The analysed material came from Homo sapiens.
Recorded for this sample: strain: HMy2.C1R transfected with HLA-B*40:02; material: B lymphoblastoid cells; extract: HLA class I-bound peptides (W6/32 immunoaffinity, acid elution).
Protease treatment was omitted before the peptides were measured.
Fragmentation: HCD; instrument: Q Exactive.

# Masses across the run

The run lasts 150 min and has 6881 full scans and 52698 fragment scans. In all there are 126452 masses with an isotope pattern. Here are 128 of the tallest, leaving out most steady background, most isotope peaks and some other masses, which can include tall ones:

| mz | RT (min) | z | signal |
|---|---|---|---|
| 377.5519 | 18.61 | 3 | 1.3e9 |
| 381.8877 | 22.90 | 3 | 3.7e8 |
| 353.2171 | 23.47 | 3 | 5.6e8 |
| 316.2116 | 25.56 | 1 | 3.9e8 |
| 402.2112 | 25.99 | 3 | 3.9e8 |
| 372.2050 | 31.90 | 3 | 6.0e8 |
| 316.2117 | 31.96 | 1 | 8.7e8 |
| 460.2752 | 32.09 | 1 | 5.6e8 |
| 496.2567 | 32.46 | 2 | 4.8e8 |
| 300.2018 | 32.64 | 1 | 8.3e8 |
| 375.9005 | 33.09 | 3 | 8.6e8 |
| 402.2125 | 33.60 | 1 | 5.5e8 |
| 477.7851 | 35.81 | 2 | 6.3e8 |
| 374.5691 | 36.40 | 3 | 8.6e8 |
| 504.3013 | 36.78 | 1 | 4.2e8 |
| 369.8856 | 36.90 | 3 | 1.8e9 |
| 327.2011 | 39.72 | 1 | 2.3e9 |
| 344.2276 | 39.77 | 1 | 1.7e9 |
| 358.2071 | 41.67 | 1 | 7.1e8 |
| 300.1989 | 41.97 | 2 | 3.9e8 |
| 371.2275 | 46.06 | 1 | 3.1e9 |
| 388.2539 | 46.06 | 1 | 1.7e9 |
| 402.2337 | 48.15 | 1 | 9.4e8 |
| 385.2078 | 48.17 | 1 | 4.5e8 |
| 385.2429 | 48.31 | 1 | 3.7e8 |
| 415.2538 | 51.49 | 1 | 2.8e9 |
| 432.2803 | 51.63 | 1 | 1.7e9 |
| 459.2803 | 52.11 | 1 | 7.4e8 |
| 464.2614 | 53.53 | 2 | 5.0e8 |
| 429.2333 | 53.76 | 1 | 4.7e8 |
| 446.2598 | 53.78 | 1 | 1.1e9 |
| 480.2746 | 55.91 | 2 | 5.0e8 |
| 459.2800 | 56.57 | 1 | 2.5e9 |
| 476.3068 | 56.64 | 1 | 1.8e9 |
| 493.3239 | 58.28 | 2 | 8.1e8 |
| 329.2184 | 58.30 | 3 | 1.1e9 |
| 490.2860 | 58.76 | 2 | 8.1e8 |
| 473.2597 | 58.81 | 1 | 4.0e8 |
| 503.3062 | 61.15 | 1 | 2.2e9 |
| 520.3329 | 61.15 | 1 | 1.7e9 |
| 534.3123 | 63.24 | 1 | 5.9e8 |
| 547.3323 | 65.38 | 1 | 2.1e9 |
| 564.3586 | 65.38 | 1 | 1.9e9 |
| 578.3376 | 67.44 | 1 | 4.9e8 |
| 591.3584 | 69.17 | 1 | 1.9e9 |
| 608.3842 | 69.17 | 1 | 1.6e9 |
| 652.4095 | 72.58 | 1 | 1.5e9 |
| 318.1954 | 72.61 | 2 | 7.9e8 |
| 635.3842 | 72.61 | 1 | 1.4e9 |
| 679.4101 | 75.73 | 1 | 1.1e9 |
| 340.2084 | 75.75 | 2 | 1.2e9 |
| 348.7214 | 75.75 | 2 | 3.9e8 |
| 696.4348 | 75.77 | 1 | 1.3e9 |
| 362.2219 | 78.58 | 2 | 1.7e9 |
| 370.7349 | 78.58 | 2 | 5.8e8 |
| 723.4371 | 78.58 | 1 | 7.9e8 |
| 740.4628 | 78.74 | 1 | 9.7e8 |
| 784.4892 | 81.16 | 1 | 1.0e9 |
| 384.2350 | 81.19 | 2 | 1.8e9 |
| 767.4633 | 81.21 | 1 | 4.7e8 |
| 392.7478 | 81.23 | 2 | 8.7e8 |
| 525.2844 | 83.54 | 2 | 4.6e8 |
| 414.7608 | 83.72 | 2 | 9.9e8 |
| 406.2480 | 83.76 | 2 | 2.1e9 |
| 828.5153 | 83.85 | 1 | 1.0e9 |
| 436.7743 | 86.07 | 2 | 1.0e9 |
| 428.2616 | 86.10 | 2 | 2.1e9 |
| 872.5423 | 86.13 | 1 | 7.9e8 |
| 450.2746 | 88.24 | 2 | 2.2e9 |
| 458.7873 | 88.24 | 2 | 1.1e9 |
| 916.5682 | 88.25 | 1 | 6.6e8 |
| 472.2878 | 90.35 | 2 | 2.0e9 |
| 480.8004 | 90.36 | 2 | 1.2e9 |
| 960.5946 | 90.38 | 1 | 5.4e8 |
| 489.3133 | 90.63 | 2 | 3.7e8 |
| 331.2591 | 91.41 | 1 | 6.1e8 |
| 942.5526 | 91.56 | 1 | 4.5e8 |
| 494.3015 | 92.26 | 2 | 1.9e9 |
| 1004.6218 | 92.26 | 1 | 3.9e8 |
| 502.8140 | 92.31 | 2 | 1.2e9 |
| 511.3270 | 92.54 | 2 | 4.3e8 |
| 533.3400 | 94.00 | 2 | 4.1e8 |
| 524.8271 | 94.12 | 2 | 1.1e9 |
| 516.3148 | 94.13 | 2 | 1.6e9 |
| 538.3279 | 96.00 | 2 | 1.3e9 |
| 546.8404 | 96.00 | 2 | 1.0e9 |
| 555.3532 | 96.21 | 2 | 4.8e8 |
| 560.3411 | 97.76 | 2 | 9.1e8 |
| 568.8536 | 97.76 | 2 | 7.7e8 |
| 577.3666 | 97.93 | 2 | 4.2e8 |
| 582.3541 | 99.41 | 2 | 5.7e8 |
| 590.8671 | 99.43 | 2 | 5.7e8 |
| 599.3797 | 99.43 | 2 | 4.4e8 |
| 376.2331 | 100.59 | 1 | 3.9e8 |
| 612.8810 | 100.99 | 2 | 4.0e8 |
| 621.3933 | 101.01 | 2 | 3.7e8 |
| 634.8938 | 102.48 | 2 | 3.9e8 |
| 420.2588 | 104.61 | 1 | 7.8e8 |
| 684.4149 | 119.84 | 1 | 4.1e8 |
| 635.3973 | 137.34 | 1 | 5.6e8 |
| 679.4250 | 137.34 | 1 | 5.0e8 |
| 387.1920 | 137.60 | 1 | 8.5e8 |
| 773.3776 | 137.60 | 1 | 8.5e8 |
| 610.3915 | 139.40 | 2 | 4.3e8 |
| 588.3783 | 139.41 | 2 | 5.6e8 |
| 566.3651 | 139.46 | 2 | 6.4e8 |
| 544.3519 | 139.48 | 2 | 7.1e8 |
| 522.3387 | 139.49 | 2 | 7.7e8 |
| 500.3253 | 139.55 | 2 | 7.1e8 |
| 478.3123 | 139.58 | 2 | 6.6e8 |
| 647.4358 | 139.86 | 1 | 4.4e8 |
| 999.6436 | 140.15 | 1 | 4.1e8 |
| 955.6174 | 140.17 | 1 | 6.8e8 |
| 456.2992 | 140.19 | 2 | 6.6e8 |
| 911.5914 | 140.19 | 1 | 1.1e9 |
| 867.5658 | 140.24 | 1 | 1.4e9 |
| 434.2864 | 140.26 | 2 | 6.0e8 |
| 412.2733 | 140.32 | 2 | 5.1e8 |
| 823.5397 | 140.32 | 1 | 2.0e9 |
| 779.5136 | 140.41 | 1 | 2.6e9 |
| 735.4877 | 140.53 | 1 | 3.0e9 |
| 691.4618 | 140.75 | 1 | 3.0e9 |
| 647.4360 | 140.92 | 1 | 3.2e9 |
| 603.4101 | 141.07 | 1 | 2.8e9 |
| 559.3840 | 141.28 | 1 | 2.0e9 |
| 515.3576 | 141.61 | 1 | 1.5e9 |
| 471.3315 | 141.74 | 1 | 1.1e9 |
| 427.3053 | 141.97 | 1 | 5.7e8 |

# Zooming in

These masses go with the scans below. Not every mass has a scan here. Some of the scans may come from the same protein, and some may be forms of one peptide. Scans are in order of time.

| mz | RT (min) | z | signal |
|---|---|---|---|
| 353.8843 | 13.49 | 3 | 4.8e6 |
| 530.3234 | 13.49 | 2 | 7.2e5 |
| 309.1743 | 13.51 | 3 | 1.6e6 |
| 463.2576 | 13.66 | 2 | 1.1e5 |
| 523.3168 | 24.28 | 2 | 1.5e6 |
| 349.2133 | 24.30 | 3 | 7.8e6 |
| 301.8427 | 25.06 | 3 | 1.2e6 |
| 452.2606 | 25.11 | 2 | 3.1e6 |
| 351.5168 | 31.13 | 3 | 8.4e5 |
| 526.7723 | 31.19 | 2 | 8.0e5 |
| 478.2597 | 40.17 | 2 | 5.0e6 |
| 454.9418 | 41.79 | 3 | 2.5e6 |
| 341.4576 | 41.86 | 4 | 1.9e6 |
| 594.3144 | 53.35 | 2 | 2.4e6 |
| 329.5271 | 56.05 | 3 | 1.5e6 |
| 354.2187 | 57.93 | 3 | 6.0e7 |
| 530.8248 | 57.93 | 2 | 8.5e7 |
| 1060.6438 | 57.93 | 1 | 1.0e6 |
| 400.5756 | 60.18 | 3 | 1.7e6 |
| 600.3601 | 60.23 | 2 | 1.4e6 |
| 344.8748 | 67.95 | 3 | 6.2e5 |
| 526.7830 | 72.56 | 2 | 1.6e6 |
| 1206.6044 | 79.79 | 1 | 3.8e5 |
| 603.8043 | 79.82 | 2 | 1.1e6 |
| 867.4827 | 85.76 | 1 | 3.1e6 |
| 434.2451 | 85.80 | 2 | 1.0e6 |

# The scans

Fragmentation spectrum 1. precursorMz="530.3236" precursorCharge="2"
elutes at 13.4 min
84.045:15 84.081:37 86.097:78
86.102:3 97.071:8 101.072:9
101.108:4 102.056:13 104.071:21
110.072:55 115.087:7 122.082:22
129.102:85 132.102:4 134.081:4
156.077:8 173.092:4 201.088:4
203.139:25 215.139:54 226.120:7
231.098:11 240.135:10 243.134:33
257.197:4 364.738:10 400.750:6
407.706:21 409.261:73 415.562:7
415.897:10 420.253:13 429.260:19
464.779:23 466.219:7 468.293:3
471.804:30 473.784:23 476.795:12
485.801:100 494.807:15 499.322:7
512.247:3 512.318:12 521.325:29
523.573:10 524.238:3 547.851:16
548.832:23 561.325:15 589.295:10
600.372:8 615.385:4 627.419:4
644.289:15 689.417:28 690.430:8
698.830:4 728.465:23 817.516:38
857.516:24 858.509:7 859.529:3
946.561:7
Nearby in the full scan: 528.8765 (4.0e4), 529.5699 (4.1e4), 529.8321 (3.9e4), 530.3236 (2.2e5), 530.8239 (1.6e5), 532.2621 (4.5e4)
What it could be:
1. LEKKKTELA	very strong
From: IST1 homolog (IST1, P53990)
Fragment assignments:
84.05 imm(E-H2O)
84.08 imm(K-NH3)
86.10 imm(L/I)
101.11 imm(K)
102.06 imm(E)
203.14 y2
215.14 a2
231.10 internal TE
243.13 b2
257.20 internal KK
364.74 b6^2
400.75 y7-NH3^2
409.26 y7^2
420.25 b7-H2O^2
429.26 b7^2
464.78 y8-H2O^2
473.78 y8^2
476.80 b8-H2O^2
485.80 b8^2
499.32 b4
521.33 precursor-H2O^2
561.33 y5
627.42 b5
689.42 y6
728.47 b6
817.52 y7
857.52 b7
946.56 y8

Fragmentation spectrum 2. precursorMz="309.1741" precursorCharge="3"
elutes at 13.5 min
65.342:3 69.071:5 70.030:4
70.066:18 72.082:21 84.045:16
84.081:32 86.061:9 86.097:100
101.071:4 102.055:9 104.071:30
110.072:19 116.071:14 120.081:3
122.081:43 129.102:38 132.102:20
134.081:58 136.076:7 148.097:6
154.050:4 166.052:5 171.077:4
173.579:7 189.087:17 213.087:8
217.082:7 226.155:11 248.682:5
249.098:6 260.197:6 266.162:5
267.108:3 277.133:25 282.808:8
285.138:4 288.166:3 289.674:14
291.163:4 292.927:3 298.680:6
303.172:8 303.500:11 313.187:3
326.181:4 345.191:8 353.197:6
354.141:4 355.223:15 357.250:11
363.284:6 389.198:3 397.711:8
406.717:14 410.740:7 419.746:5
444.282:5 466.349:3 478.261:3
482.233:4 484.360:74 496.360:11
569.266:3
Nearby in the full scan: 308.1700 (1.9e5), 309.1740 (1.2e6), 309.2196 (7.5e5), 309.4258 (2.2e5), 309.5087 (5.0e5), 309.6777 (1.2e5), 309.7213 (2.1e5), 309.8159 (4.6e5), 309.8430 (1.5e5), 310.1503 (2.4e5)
What it could be:
1. SEHKSPKL	very strong
From: Protein FAM161A (FAM161A, Q3B820)
Fragment assignments:
70.07 imm(P)
84.05 imm(E-H2O)
84.08 imm(K-NH3)
86.10 imm(L/I)
102.06 imm(E)
110.07 imm(H)
132.10 y1
189.09 a2
217.08 b2
260.20 y2
285.14 b5^2
303.17 precursor-H2O^3
303.50 precursor-NH3^3
313.19 internal KSP
354.14 b3
355.22 y6^2
357.25 y3
389.20 b7-NH3^2
397.71 b7^2
410.74 y7-H2O^2
419.75 y7^2
444.28 y4
482.23 b4
569.27 b5

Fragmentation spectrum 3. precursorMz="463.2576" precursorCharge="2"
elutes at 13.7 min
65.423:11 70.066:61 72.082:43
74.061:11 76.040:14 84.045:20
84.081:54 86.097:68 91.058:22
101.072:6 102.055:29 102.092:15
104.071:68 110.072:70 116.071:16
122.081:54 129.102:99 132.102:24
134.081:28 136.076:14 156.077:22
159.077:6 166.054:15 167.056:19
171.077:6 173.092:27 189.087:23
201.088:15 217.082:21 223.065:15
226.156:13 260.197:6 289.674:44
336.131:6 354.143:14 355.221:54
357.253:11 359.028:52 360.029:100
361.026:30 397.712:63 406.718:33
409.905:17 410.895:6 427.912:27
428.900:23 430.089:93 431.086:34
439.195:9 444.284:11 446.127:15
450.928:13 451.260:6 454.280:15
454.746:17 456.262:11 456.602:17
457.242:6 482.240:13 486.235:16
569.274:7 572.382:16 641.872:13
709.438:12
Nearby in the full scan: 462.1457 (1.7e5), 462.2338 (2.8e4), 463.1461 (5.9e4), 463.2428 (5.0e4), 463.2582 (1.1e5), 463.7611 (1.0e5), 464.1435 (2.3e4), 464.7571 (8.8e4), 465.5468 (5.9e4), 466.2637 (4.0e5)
Same neutral mass as scan 2, in a different charge state and at about the same time. The peaks in common include scan 2's b4, b5, b7^2, y1, y2, y3, y4 and y6^2.
What it could be:
1. SEHKSPKL	very strong
From: Protein FAM161A (FAM161A, Q3B820)
Fragment assignments:
70.07 imm(P)
84.05 imm(E-H2O)
84.08 imm(K-NH3)
86.10 imm(L/I)
102.06 imm(E)
110.07 imm(H)
132.10 y1
189.09 a2
217.08 b2
260.20 y2
336.13 b3-H2O
354.14 b3
355.22 y6^2
357.25 y3
397.71 b7^2
444.28 y4
454.75 precursor-NH3^2
482.24 b4
569.27 b5
572.38 y5
709.44 y6

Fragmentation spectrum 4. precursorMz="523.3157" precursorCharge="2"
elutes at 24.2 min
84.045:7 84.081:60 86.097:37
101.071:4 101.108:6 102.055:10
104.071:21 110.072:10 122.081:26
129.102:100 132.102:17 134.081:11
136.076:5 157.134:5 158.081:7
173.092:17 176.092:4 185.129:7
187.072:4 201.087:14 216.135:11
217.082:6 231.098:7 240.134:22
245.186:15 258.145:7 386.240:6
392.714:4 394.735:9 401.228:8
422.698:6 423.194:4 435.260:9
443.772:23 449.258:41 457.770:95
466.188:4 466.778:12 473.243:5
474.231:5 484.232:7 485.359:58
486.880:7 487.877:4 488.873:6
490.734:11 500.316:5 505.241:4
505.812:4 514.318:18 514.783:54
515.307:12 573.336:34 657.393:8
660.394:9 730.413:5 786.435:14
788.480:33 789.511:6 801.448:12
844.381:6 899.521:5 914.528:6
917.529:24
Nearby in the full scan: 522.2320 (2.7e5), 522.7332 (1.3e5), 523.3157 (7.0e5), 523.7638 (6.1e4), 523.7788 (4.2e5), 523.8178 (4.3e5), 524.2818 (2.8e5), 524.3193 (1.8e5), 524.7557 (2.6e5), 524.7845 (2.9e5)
What it could be:
1. KEKSKEALL	very strong
From: Protein FAM161A (FAM161A, Q3B820)
Fragment assignments:
84.05 imm(E-H2O)
84.08 imm(K-NH3)
86.10 imm(L/I)
101.11 a1
102.06 imm(E)
132.10 y1
240.13 b2-H2O
245.19 y2
258.15 b2
386.24 b3
392.71 b7-NH3^2
401.23 b7^2
449.26 b8-NH3^2
457.77 b8^2
660.39 y6
730.41 b6
801.45 b7
899.52 y8-H2O
914.53 b8
917.53 y8

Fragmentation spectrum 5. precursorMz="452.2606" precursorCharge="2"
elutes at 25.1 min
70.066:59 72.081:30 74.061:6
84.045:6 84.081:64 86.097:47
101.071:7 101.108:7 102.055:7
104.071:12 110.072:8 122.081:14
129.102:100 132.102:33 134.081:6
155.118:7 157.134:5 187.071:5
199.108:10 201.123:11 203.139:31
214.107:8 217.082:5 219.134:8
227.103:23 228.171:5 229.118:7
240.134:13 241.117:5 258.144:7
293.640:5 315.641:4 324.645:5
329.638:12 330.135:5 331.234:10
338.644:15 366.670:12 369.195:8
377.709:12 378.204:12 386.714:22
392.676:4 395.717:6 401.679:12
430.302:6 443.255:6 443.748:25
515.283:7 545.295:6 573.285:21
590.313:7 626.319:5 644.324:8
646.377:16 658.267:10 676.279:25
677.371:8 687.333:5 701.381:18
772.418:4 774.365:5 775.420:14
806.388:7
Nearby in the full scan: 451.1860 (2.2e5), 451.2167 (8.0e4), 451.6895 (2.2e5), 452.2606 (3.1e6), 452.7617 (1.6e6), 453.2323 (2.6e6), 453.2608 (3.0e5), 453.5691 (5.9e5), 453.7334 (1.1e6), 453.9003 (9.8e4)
What it could be:
1. KESEVKAL	very strong
From: Serine/threonine-protein phosphatase 4 catalytic subunit (PPP4C, P60510)
Fragment assignments:
72.08 imm(V)
84.05 imm(E-H2O)
84.08 imm(K-NH3)
86.10 imm(L/I)
101.11 a1
102.06 imm(E)
132.10 y1
203.14 y2
240.13 b2-H2O
241.12 b2-NH3
258.14 b2
331.23 y3
377.71 b7-H2O^2
378.20 b7-NH3^2
386.71 b7^2
430.30 y4
443.26 precursor-H2O^2
443.75 precursor-NH3^2
545.30 a5
573.29 b5
646.38 y6
701.38 b6
772.42 b7
775.42 y7
Probably co-isolated: VEKGTGDSL, 2+, precursor 453.23. Ions: y2 219.13, b2 229.12, b5 515.28, b7 687.33, b8 774.37, y8 806.39

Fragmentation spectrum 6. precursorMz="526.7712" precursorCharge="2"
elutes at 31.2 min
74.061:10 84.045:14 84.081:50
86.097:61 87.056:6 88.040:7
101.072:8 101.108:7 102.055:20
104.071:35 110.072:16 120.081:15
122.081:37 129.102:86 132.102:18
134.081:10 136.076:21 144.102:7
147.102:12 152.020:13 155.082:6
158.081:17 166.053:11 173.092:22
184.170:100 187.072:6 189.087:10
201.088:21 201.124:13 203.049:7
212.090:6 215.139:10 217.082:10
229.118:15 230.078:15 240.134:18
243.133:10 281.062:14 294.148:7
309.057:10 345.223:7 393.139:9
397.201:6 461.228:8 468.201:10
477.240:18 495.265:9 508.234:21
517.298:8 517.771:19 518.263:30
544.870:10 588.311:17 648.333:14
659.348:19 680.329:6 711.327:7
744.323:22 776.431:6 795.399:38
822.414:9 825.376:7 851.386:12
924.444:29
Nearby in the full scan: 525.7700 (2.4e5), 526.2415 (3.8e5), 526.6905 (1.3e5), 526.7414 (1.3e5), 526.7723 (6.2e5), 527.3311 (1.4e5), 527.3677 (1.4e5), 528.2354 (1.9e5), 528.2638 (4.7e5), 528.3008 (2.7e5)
What it could be:
1. KEFSSEARV	very strong
From: Heat shock protein 75 kDa, mitochondrial (TRAP1, Q12931)
Fragment assignments:
84.05 imm(E-H2O)
84.08 imm(K-NH3)
101.11 a1
102.06 imm(E)
120.08 imm(F)
240.13 b2-H2O
345.22 y3
517.77 precursor-H2O^2
518.26 precursor-NH3^2
648.33 y6
795.40 y7
924.44 y8

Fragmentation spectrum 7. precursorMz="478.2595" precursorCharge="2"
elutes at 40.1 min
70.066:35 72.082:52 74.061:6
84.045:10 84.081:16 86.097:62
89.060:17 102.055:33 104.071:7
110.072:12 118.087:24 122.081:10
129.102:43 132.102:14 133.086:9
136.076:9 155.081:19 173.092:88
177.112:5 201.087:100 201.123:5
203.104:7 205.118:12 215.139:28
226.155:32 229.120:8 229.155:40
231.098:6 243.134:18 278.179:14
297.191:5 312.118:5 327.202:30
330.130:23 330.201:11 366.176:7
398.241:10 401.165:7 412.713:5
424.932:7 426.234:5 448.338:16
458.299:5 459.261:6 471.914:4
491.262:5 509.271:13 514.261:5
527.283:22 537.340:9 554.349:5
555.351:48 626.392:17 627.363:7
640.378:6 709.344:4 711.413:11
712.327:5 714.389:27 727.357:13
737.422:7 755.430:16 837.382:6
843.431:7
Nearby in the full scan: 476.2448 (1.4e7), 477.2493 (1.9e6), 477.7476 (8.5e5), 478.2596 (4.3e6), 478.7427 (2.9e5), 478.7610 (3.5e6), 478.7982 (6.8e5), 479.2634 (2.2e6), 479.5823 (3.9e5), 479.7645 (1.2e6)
What it could be:
1. AEEAPKTPL	very strong
From: Calcium-transporting ATPase type 2C member 1 (ATP2C1, P98194)
Fragment assignments:
70.07 imm(P)
74.06 imm(T)
84.05 imm(E-H2O)
84.08 imm(K-NH3)
86.10 imm(L/I)
102.06 imm(E)
132.10 y1
173.09 a2
201.09 b2
226.16 internal PK
229.16 y2
278.18 y5^2
297.19 internal APK
312.12 b3-H2O
327.20 internal PKT
330.13 b3
330.20 y3
398.24 internal APKT
401.17 b4
412.71 b8^2
426.23 internal EAPK
458.30 y4
537.34 y5-H2O
555.35 y5
626.39 y6
727.36 b7
737.42 y7-H2O
755.43 y7

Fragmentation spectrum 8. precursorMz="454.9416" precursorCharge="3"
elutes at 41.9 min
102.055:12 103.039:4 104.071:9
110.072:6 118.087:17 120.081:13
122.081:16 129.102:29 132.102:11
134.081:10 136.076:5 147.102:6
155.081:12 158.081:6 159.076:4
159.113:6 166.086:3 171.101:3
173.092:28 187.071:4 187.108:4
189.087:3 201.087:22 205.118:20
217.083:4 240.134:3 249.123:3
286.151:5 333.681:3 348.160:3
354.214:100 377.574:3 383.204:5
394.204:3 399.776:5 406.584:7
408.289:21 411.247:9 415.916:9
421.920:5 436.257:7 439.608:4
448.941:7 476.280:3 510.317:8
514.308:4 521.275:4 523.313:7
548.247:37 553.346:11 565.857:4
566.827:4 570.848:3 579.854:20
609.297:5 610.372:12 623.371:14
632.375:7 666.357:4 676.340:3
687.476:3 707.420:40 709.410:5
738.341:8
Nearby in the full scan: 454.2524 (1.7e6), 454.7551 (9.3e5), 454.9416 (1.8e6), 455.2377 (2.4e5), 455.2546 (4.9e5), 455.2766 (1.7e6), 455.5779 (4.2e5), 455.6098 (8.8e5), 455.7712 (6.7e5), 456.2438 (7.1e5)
What it could be:
1. REFDKKKLISV	very strong
From: Heat shock protein 75 kDa, mitochondrial (TRAP1, Q12931)
Fragment assignments:
102.06 imm(E)
118.09 y1
120.08 imm(F)
187.11 y2-H2O
205.12 y2
286.15 b2
399.78 y7-NH3^2
408.29 y7^2
448.94 precursor-H2O^3
514.31 b8-H2O^2
523.31 b8^2
548.25 b4
570.85 b9-H2O^2
579.85 b9^2
623.37 b10^2
676.34 b5
687.48 y6

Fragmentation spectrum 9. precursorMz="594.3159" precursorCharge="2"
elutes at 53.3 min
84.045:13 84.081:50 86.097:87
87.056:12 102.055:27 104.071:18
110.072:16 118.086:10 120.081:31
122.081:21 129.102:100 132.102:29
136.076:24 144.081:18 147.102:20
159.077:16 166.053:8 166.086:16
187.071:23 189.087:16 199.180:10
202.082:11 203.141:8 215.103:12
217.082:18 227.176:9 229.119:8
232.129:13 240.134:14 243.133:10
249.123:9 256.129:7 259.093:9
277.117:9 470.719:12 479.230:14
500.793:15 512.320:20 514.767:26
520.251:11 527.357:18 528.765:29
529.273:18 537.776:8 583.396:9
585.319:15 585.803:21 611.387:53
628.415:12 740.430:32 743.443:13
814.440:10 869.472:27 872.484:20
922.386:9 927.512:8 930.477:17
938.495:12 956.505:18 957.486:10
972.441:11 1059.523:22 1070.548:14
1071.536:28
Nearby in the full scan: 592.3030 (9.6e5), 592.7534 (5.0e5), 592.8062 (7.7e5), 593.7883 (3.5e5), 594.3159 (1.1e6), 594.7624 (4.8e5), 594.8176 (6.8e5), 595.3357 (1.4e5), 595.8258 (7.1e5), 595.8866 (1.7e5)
What it could be:
1. REILVEESNV	very strong
From: Serine/threonine-protein phosphatase 4 catalytic subunit (PPP4C, P60510)
Fragment assignments:
84.05 imm(E-H2O)
86.10 imm(L/I)
87.06 imm(N)
102.06 imm(E)
118.09 y1
215.10 y2-NH3
232.13 y2
512.32 b4
583.40 a5
585.80 precursor-NH3^2
611.39 b5
740.43 b6
869.47 b7
938.50 b8-H2O
956.51 b8
1070.55 b9

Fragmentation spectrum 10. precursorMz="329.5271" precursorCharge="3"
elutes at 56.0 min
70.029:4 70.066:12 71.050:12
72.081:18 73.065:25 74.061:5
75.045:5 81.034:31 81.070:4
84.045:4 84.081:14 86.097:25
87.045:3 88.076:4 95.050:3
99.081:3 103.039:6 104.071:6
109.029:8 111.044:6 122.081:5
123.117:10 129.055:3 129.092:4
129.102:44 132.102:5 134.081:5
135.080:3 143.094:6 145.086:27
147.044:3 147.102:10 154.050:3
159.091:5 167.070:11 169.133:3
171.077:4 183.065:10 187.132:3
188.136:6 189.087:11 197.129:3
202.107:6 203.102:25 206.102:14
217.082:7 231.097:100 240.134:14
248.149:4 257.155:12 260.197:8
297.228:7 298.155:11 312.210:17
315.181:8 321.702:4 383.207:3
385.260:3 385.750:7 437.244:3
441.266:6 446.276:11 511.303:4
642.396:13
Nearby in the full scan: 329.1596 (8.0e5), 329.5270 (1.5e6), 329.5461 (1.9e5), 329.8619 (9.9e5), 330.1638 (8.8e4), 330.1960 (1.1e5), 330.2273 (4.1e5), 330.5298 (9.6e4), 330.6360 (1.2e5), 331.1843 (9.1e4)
What it could be:
1. SEKPVWKL	very strong
From: FYVE, RhoGEF and PH domain-containing protein 6 (FGD6, Q6ZV73)
Fragment assignments:
70.07 imm(P)
72.08 imm(V)
84.05 imm(E-H2O)
84.08 imm(K-NH3)
86.10 imm(L/I)
132.10 y1
159.09 imm(W)
189.09 a2
217.08 b2
260.20 y2
321.70 y5^2
385.75 y6^2
441.27 y7-H2O^2
446.28 y3
642.40 y5

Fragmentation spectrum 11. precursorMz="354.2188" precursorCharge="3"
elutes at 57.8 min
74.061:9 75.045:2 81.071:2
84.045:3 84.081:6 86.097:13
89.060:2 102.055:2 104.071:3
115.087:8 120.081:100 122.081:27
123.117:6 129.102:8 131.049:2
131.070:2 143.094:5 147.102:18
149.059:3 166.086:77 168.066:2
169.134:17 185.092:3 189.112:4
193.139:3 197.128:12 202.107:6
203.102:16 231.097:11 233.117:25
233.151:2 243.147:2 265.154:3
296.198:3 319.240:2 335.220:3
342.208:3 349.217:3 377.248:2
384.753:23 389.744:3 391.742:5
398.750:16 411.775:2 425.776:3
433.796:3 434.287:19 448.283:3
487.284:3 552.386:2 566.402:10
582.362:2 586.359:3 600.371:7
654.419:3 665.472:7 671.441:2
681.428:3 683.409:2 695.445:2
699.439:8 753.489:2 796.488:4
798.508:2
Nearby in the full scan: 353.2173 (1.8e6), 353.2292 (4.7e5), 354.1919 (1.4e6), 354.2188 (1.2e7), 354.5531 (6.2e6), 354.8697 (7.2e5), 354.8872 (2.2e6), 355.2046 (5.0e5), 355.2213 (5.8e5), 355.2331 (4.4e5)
What it could be:
1. TEKKIPVVF	very strong
From: S-formylglutathione hydrolase (ESD, P10768)
Fragment assignments:
74.06 a1
84.05 imm(E-H2O)
84.08 imm(K-NH3)
86.10 imm(L/I)
102.06 imm(E)
120.08 imm(F)
166.09 y1
169.13 internal PV-CO
197.13 internal PV
203.10 a2
231.10 b2
265.15 y2
296.20 internal PVV
349.22 b6^2
389.74 b7-H2O^2
398.75 b7^2
448.28 b8^2
487.28 b4
582.36 b5-H2O
600.37 b5
796.49 b7

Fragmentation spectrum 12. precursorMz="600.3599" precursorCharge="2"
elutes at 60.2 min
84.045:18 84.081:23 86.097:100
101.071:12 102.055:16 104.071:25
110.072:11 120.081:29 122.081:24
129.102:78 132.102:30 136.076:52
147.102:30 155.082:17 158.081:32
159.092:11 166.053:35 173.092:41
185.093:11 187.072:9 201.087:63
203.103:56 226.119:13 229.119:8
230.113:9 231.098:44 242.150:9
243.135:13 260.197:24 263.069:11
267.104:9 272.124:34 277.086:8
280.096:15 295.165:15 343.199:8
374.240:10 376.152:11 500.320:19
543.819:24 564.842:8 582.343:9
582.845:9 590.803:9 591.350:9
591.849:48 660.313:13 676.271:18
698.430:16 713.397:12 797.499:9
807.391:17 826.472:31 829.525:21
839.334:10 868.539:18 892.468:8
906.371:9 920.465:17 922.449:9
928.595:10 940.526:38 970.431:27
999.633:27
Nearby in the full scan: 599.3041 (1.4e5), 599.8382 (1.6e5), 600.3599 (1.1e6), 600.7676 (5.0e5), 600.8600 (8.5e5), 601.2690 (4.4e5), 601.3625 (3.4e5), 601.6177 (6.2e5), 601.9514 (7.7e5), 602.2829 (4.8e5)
What it could be:
1. AEAVSRVLNKL	very strong
From: Copper transport protein ATOX1 (ATOX1, O00244)
Fragment assignments:
84.05 imm(E-H2O)
84.08 imm(K-NH3)
86.10 imm(L/I)
102.06 imm(E)
132.10 y1
173.09 a2
201.09 b2
260.20 y2
272.12 b3
374.24 y3
500.32 y9^2
564.84 y10^2
591.35 precursor-H2O^2
591.85 precursor-NH3^2
713.40 b7
826.47 b8
829.53 y7
928.60 y8
940.53 b9
999.63 y9

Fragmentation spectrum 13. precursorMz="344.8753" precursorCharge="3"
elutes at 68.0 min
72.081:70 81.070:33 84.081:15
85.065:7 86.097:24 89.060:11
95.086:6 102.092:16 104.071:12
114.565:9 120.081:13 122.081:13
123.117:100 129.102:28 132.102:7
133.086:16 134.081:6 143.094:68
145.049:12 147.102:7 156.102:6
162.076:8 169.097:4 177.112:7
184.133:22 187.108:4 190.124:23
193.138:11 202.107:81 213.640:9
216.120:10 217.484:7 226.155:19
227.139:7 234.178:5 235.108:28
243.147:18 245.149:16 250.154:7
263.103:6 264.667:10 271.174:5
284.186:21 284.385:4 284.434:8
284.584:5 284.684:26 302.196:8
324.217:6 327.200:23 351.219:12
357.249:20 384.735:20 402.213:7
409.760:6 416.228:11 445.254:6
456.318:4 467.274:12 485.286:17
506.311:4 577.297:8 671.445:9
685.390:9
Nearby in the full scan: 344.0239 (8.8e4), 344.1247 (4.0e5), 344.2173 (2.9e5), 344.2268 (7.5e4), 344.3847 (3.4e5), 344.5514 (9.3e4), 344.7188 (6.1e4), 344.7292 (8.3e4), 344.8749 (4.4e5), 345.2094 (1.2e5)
What it could be:
1. VDFSKVPKL	very strong
From: Acetyl-CoA acetyltransferase, mitochondrial (ACAT1, P24752)
Fragment assignments:
72.08 imm(V)
84.08 imm(K-NH3)
86.10 imm(L/I)
120.08 imm(F)
132.10 y1
187.11 a2
357.25 y3
409.76 y7^2
456.32 y4
467.27 y8^2
577.30 b5
671.45 y6

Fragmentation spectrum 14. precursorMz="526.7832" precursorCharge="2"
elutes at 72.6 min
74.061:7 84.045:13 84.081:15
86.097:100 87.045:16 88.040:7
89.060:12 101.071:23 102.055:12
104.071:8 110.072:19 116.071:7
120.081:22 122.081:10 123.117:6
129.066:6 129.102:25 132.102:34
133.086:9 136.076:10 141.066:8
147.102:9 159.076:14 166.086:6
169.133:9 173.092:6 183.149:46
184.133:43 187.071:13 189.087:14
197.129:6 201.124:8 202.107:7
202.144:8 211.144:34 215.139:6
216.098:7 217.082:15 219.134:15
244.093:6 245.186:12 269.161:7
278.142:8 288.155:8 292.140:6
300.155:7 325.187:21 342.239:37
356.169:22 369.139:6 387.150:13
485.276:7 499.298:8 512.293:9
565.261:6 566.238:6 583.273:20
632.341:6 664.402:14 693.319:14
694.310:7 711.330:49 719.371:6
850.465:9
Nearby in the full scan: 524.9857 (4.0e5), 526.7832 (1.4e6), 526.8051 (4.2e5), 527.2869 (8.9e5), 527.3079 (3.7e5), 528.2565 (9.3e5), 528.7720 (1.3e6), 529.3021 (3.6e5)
What it could be:
1. QEEPVQPLL	strong
From: Probable RNA polymerase II nuclear localization protein SLC7A6OS (SLC7A6OS, Q96CW6)
Fragment assignments:
84.05 imm(E-H2O)
86.10 imm(L/I)
101.07 a1
102.06 imm(E)
132.10 y1
245.19 y2
325.19 internal PVQ
342.24 y3
369.14 b3-H2O
387.15 b3
565.26 b5-H2O
583.27 b5
693.32 b6-H2O
694.31 b6-NH3
711.33 b6

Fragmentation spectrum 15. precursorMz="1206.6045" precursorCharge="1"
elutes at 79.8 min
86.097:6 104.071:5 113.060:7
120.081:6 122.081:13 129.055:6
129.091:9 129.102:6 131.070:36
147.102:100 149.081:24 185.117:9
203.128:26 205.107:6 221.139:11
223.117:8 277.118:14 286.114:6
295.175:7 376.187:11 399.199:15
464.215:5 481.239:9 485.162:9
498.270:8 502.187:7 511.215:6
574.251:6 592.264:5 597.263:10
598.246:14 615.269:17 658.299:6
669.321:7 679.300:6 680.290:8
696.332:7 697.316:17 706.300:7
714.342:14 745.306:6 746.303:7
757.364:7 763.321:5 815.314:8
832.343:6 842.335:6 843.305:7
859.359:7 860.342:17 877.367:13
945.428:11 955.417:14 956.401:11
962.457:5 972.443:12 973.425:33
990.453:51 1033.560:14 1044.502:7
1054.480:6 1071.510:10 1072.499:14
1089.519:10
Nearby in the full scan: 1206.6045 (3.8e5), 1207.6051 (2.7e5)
What it could be:
1. FEVSENGNLVV	very strong
From: Fatty acid synthase (FASN, P49327)
Fragment assignments:
86.10 imm(L/I)
120.08 imm(F)
277.12 b2
286.11 internal NGN
376.19 b3
399.20 internal NGNL
574.25 b5-H2O
592.26 b5
706.30 b6
745.31 b7-H2O
746.30 b7-NH3
763.32 b7
859.36 b8-H2O
860.34 b8-NH3
877.37 b8
962.46 a9
972.44 b9-H2O
973.43 b9-NH3
990.45 b9
1071.51 b10-H2O
1072.50 b10-NH3
1089.52 b10

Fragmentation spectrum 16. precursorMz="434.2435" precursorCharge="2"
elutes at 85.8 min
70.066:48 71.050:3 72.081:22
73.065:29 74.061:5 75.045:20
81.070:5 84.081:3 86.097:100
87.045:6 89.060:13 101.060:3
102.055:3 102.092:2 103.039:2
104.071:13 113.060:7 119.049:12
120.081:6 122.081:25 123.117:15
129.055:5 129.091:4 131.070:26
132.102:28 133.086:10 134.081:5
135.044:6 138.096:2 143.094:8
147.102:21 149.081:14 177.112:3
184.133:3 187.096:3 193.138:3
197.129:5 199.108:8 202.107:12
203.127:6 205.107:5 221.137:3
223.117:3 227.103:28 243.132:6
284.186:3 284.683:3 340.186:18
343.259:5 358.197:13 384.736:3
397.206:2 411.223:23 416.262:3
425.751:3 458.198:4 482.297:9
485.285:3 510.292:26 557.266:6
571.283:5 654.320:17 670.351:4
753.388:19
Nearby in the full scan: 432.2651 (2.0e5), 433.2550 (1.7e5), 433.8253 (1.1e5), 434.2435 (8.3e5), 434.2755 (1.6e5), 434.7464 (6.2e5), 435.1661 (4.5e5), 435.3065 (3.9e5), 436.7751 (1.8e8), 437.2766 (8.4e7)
What it could be:
1. PEIAVPEL	strong
From: Ubiquitin-fold modifier-conjugating enzyme 1 (UFC1, Q9Y3C8)
Fragment assignments:
70.07 imm(P)
72.08 imm(V)
86.10 imm(L/I)
102.06 imm(E)
132.10 y1
197.13 internal VP
199.11 a2
227.10 b2
243.13 y2-H2O
340.19 b3
358.20 y3
397.21 internal AVPE
411.22 b4
482.30 a5
510.29 b5

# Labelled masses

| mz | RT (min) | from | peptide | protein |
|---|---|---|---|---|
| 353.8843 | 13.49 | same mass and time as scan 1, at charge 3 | LEKKKTELA | IST1 |
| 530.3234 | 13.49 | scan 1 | LEKKKTELA | IST1 |
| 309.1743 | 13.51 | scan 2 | SEHKSPKL | FAM161A |
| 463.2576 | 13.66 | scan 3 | SEHKSPKL | FAM161A |
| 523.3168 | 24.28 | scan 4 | KEKSKEALL | FAM161A |
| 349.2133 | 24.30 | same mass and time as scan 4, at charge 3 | KEKSKEALL | FAM161A |
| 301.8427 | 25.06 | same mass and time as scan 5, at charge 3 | KESEVKAL | PPP4C |
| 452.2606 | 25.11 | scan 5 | KESEVKAL | PPP4C |
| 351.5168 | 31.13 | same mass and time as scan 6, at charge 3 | KEFSSEARV | TRAP1 |
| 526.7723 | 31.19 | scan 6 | KEFSSEARV | TRAP1 |
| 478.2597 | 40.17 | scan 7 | AEEAPKTPL | ATP2C1 |
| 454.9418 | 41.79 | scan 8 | REFDKKKLISV | TRAP1 |
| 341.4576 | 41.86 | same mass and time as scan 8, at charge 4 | REFDKKKLISV | TRAP1 |
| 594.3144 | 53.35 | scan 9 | REILVEESNV | PPP4C |
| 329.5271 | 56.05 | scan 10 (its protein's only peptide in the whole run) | SEKPVWKL | FGD6 (rests on one peptide) |
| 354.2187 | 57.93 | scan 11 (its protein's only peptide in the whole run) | TEKKIPVVF | ESD (rests on one peptide) |
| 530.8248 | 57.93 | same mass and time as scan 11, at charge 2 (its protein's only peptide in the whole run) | TEKKIPVVF | ESD (rests on one peptide) |
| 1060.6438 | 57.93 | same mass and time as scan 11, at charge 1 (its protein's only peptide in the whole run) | TEKKIPVVF | ESD (rests on one peptide) |
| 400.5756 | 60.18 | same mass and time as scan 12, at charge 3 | AEAVSRVLNKL | ATOX1 |
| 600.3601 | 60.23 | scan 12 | AEAVSRVLNKL | ATOX1 |
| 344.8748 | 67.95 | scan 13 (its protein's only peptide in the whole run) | VDFSKVPKL | ACAT1 (rests on one peptide) |
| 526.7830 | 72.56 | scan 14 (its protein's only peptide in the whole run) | QEEPVQPLL | SLC7A6OS (rests on one peptide) |
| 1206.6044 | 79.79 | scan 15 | FEVSENGNLVV | FASN |
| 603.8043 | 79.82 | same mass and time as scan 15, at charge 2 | FEVSENGNLVV | FASN |
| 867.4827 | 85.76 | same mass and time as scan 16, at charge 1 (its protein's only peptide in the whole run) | PEIAVPEL | UFC1 (rests on one peptide) |
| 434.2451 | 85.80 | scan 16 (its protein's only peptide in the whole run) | PEIAVPEL | UFC1 (rests on one peptide) |

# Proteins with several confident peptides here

- Scans 2, 3 and 4: 2 peptides of Protein FAM161A (FAM161A, Q3B820). These scans cover residues 311-319 and 443-450 of its 660 residues.
- Scans 5 and 9: 2 peptides of Serine/threonine-protein phosphatase 4 catalytic subunit (PPP4C, P60510). These scans cover residues 21-28 and 33-42 of its 307 residues.
- Scans 6 and 8: 2 peptides of Heat shock protein 75 kDa, mitochondrial (TRAP1, Q12931). These scans cover residues 262-270 and 540-550 of its 704 residues.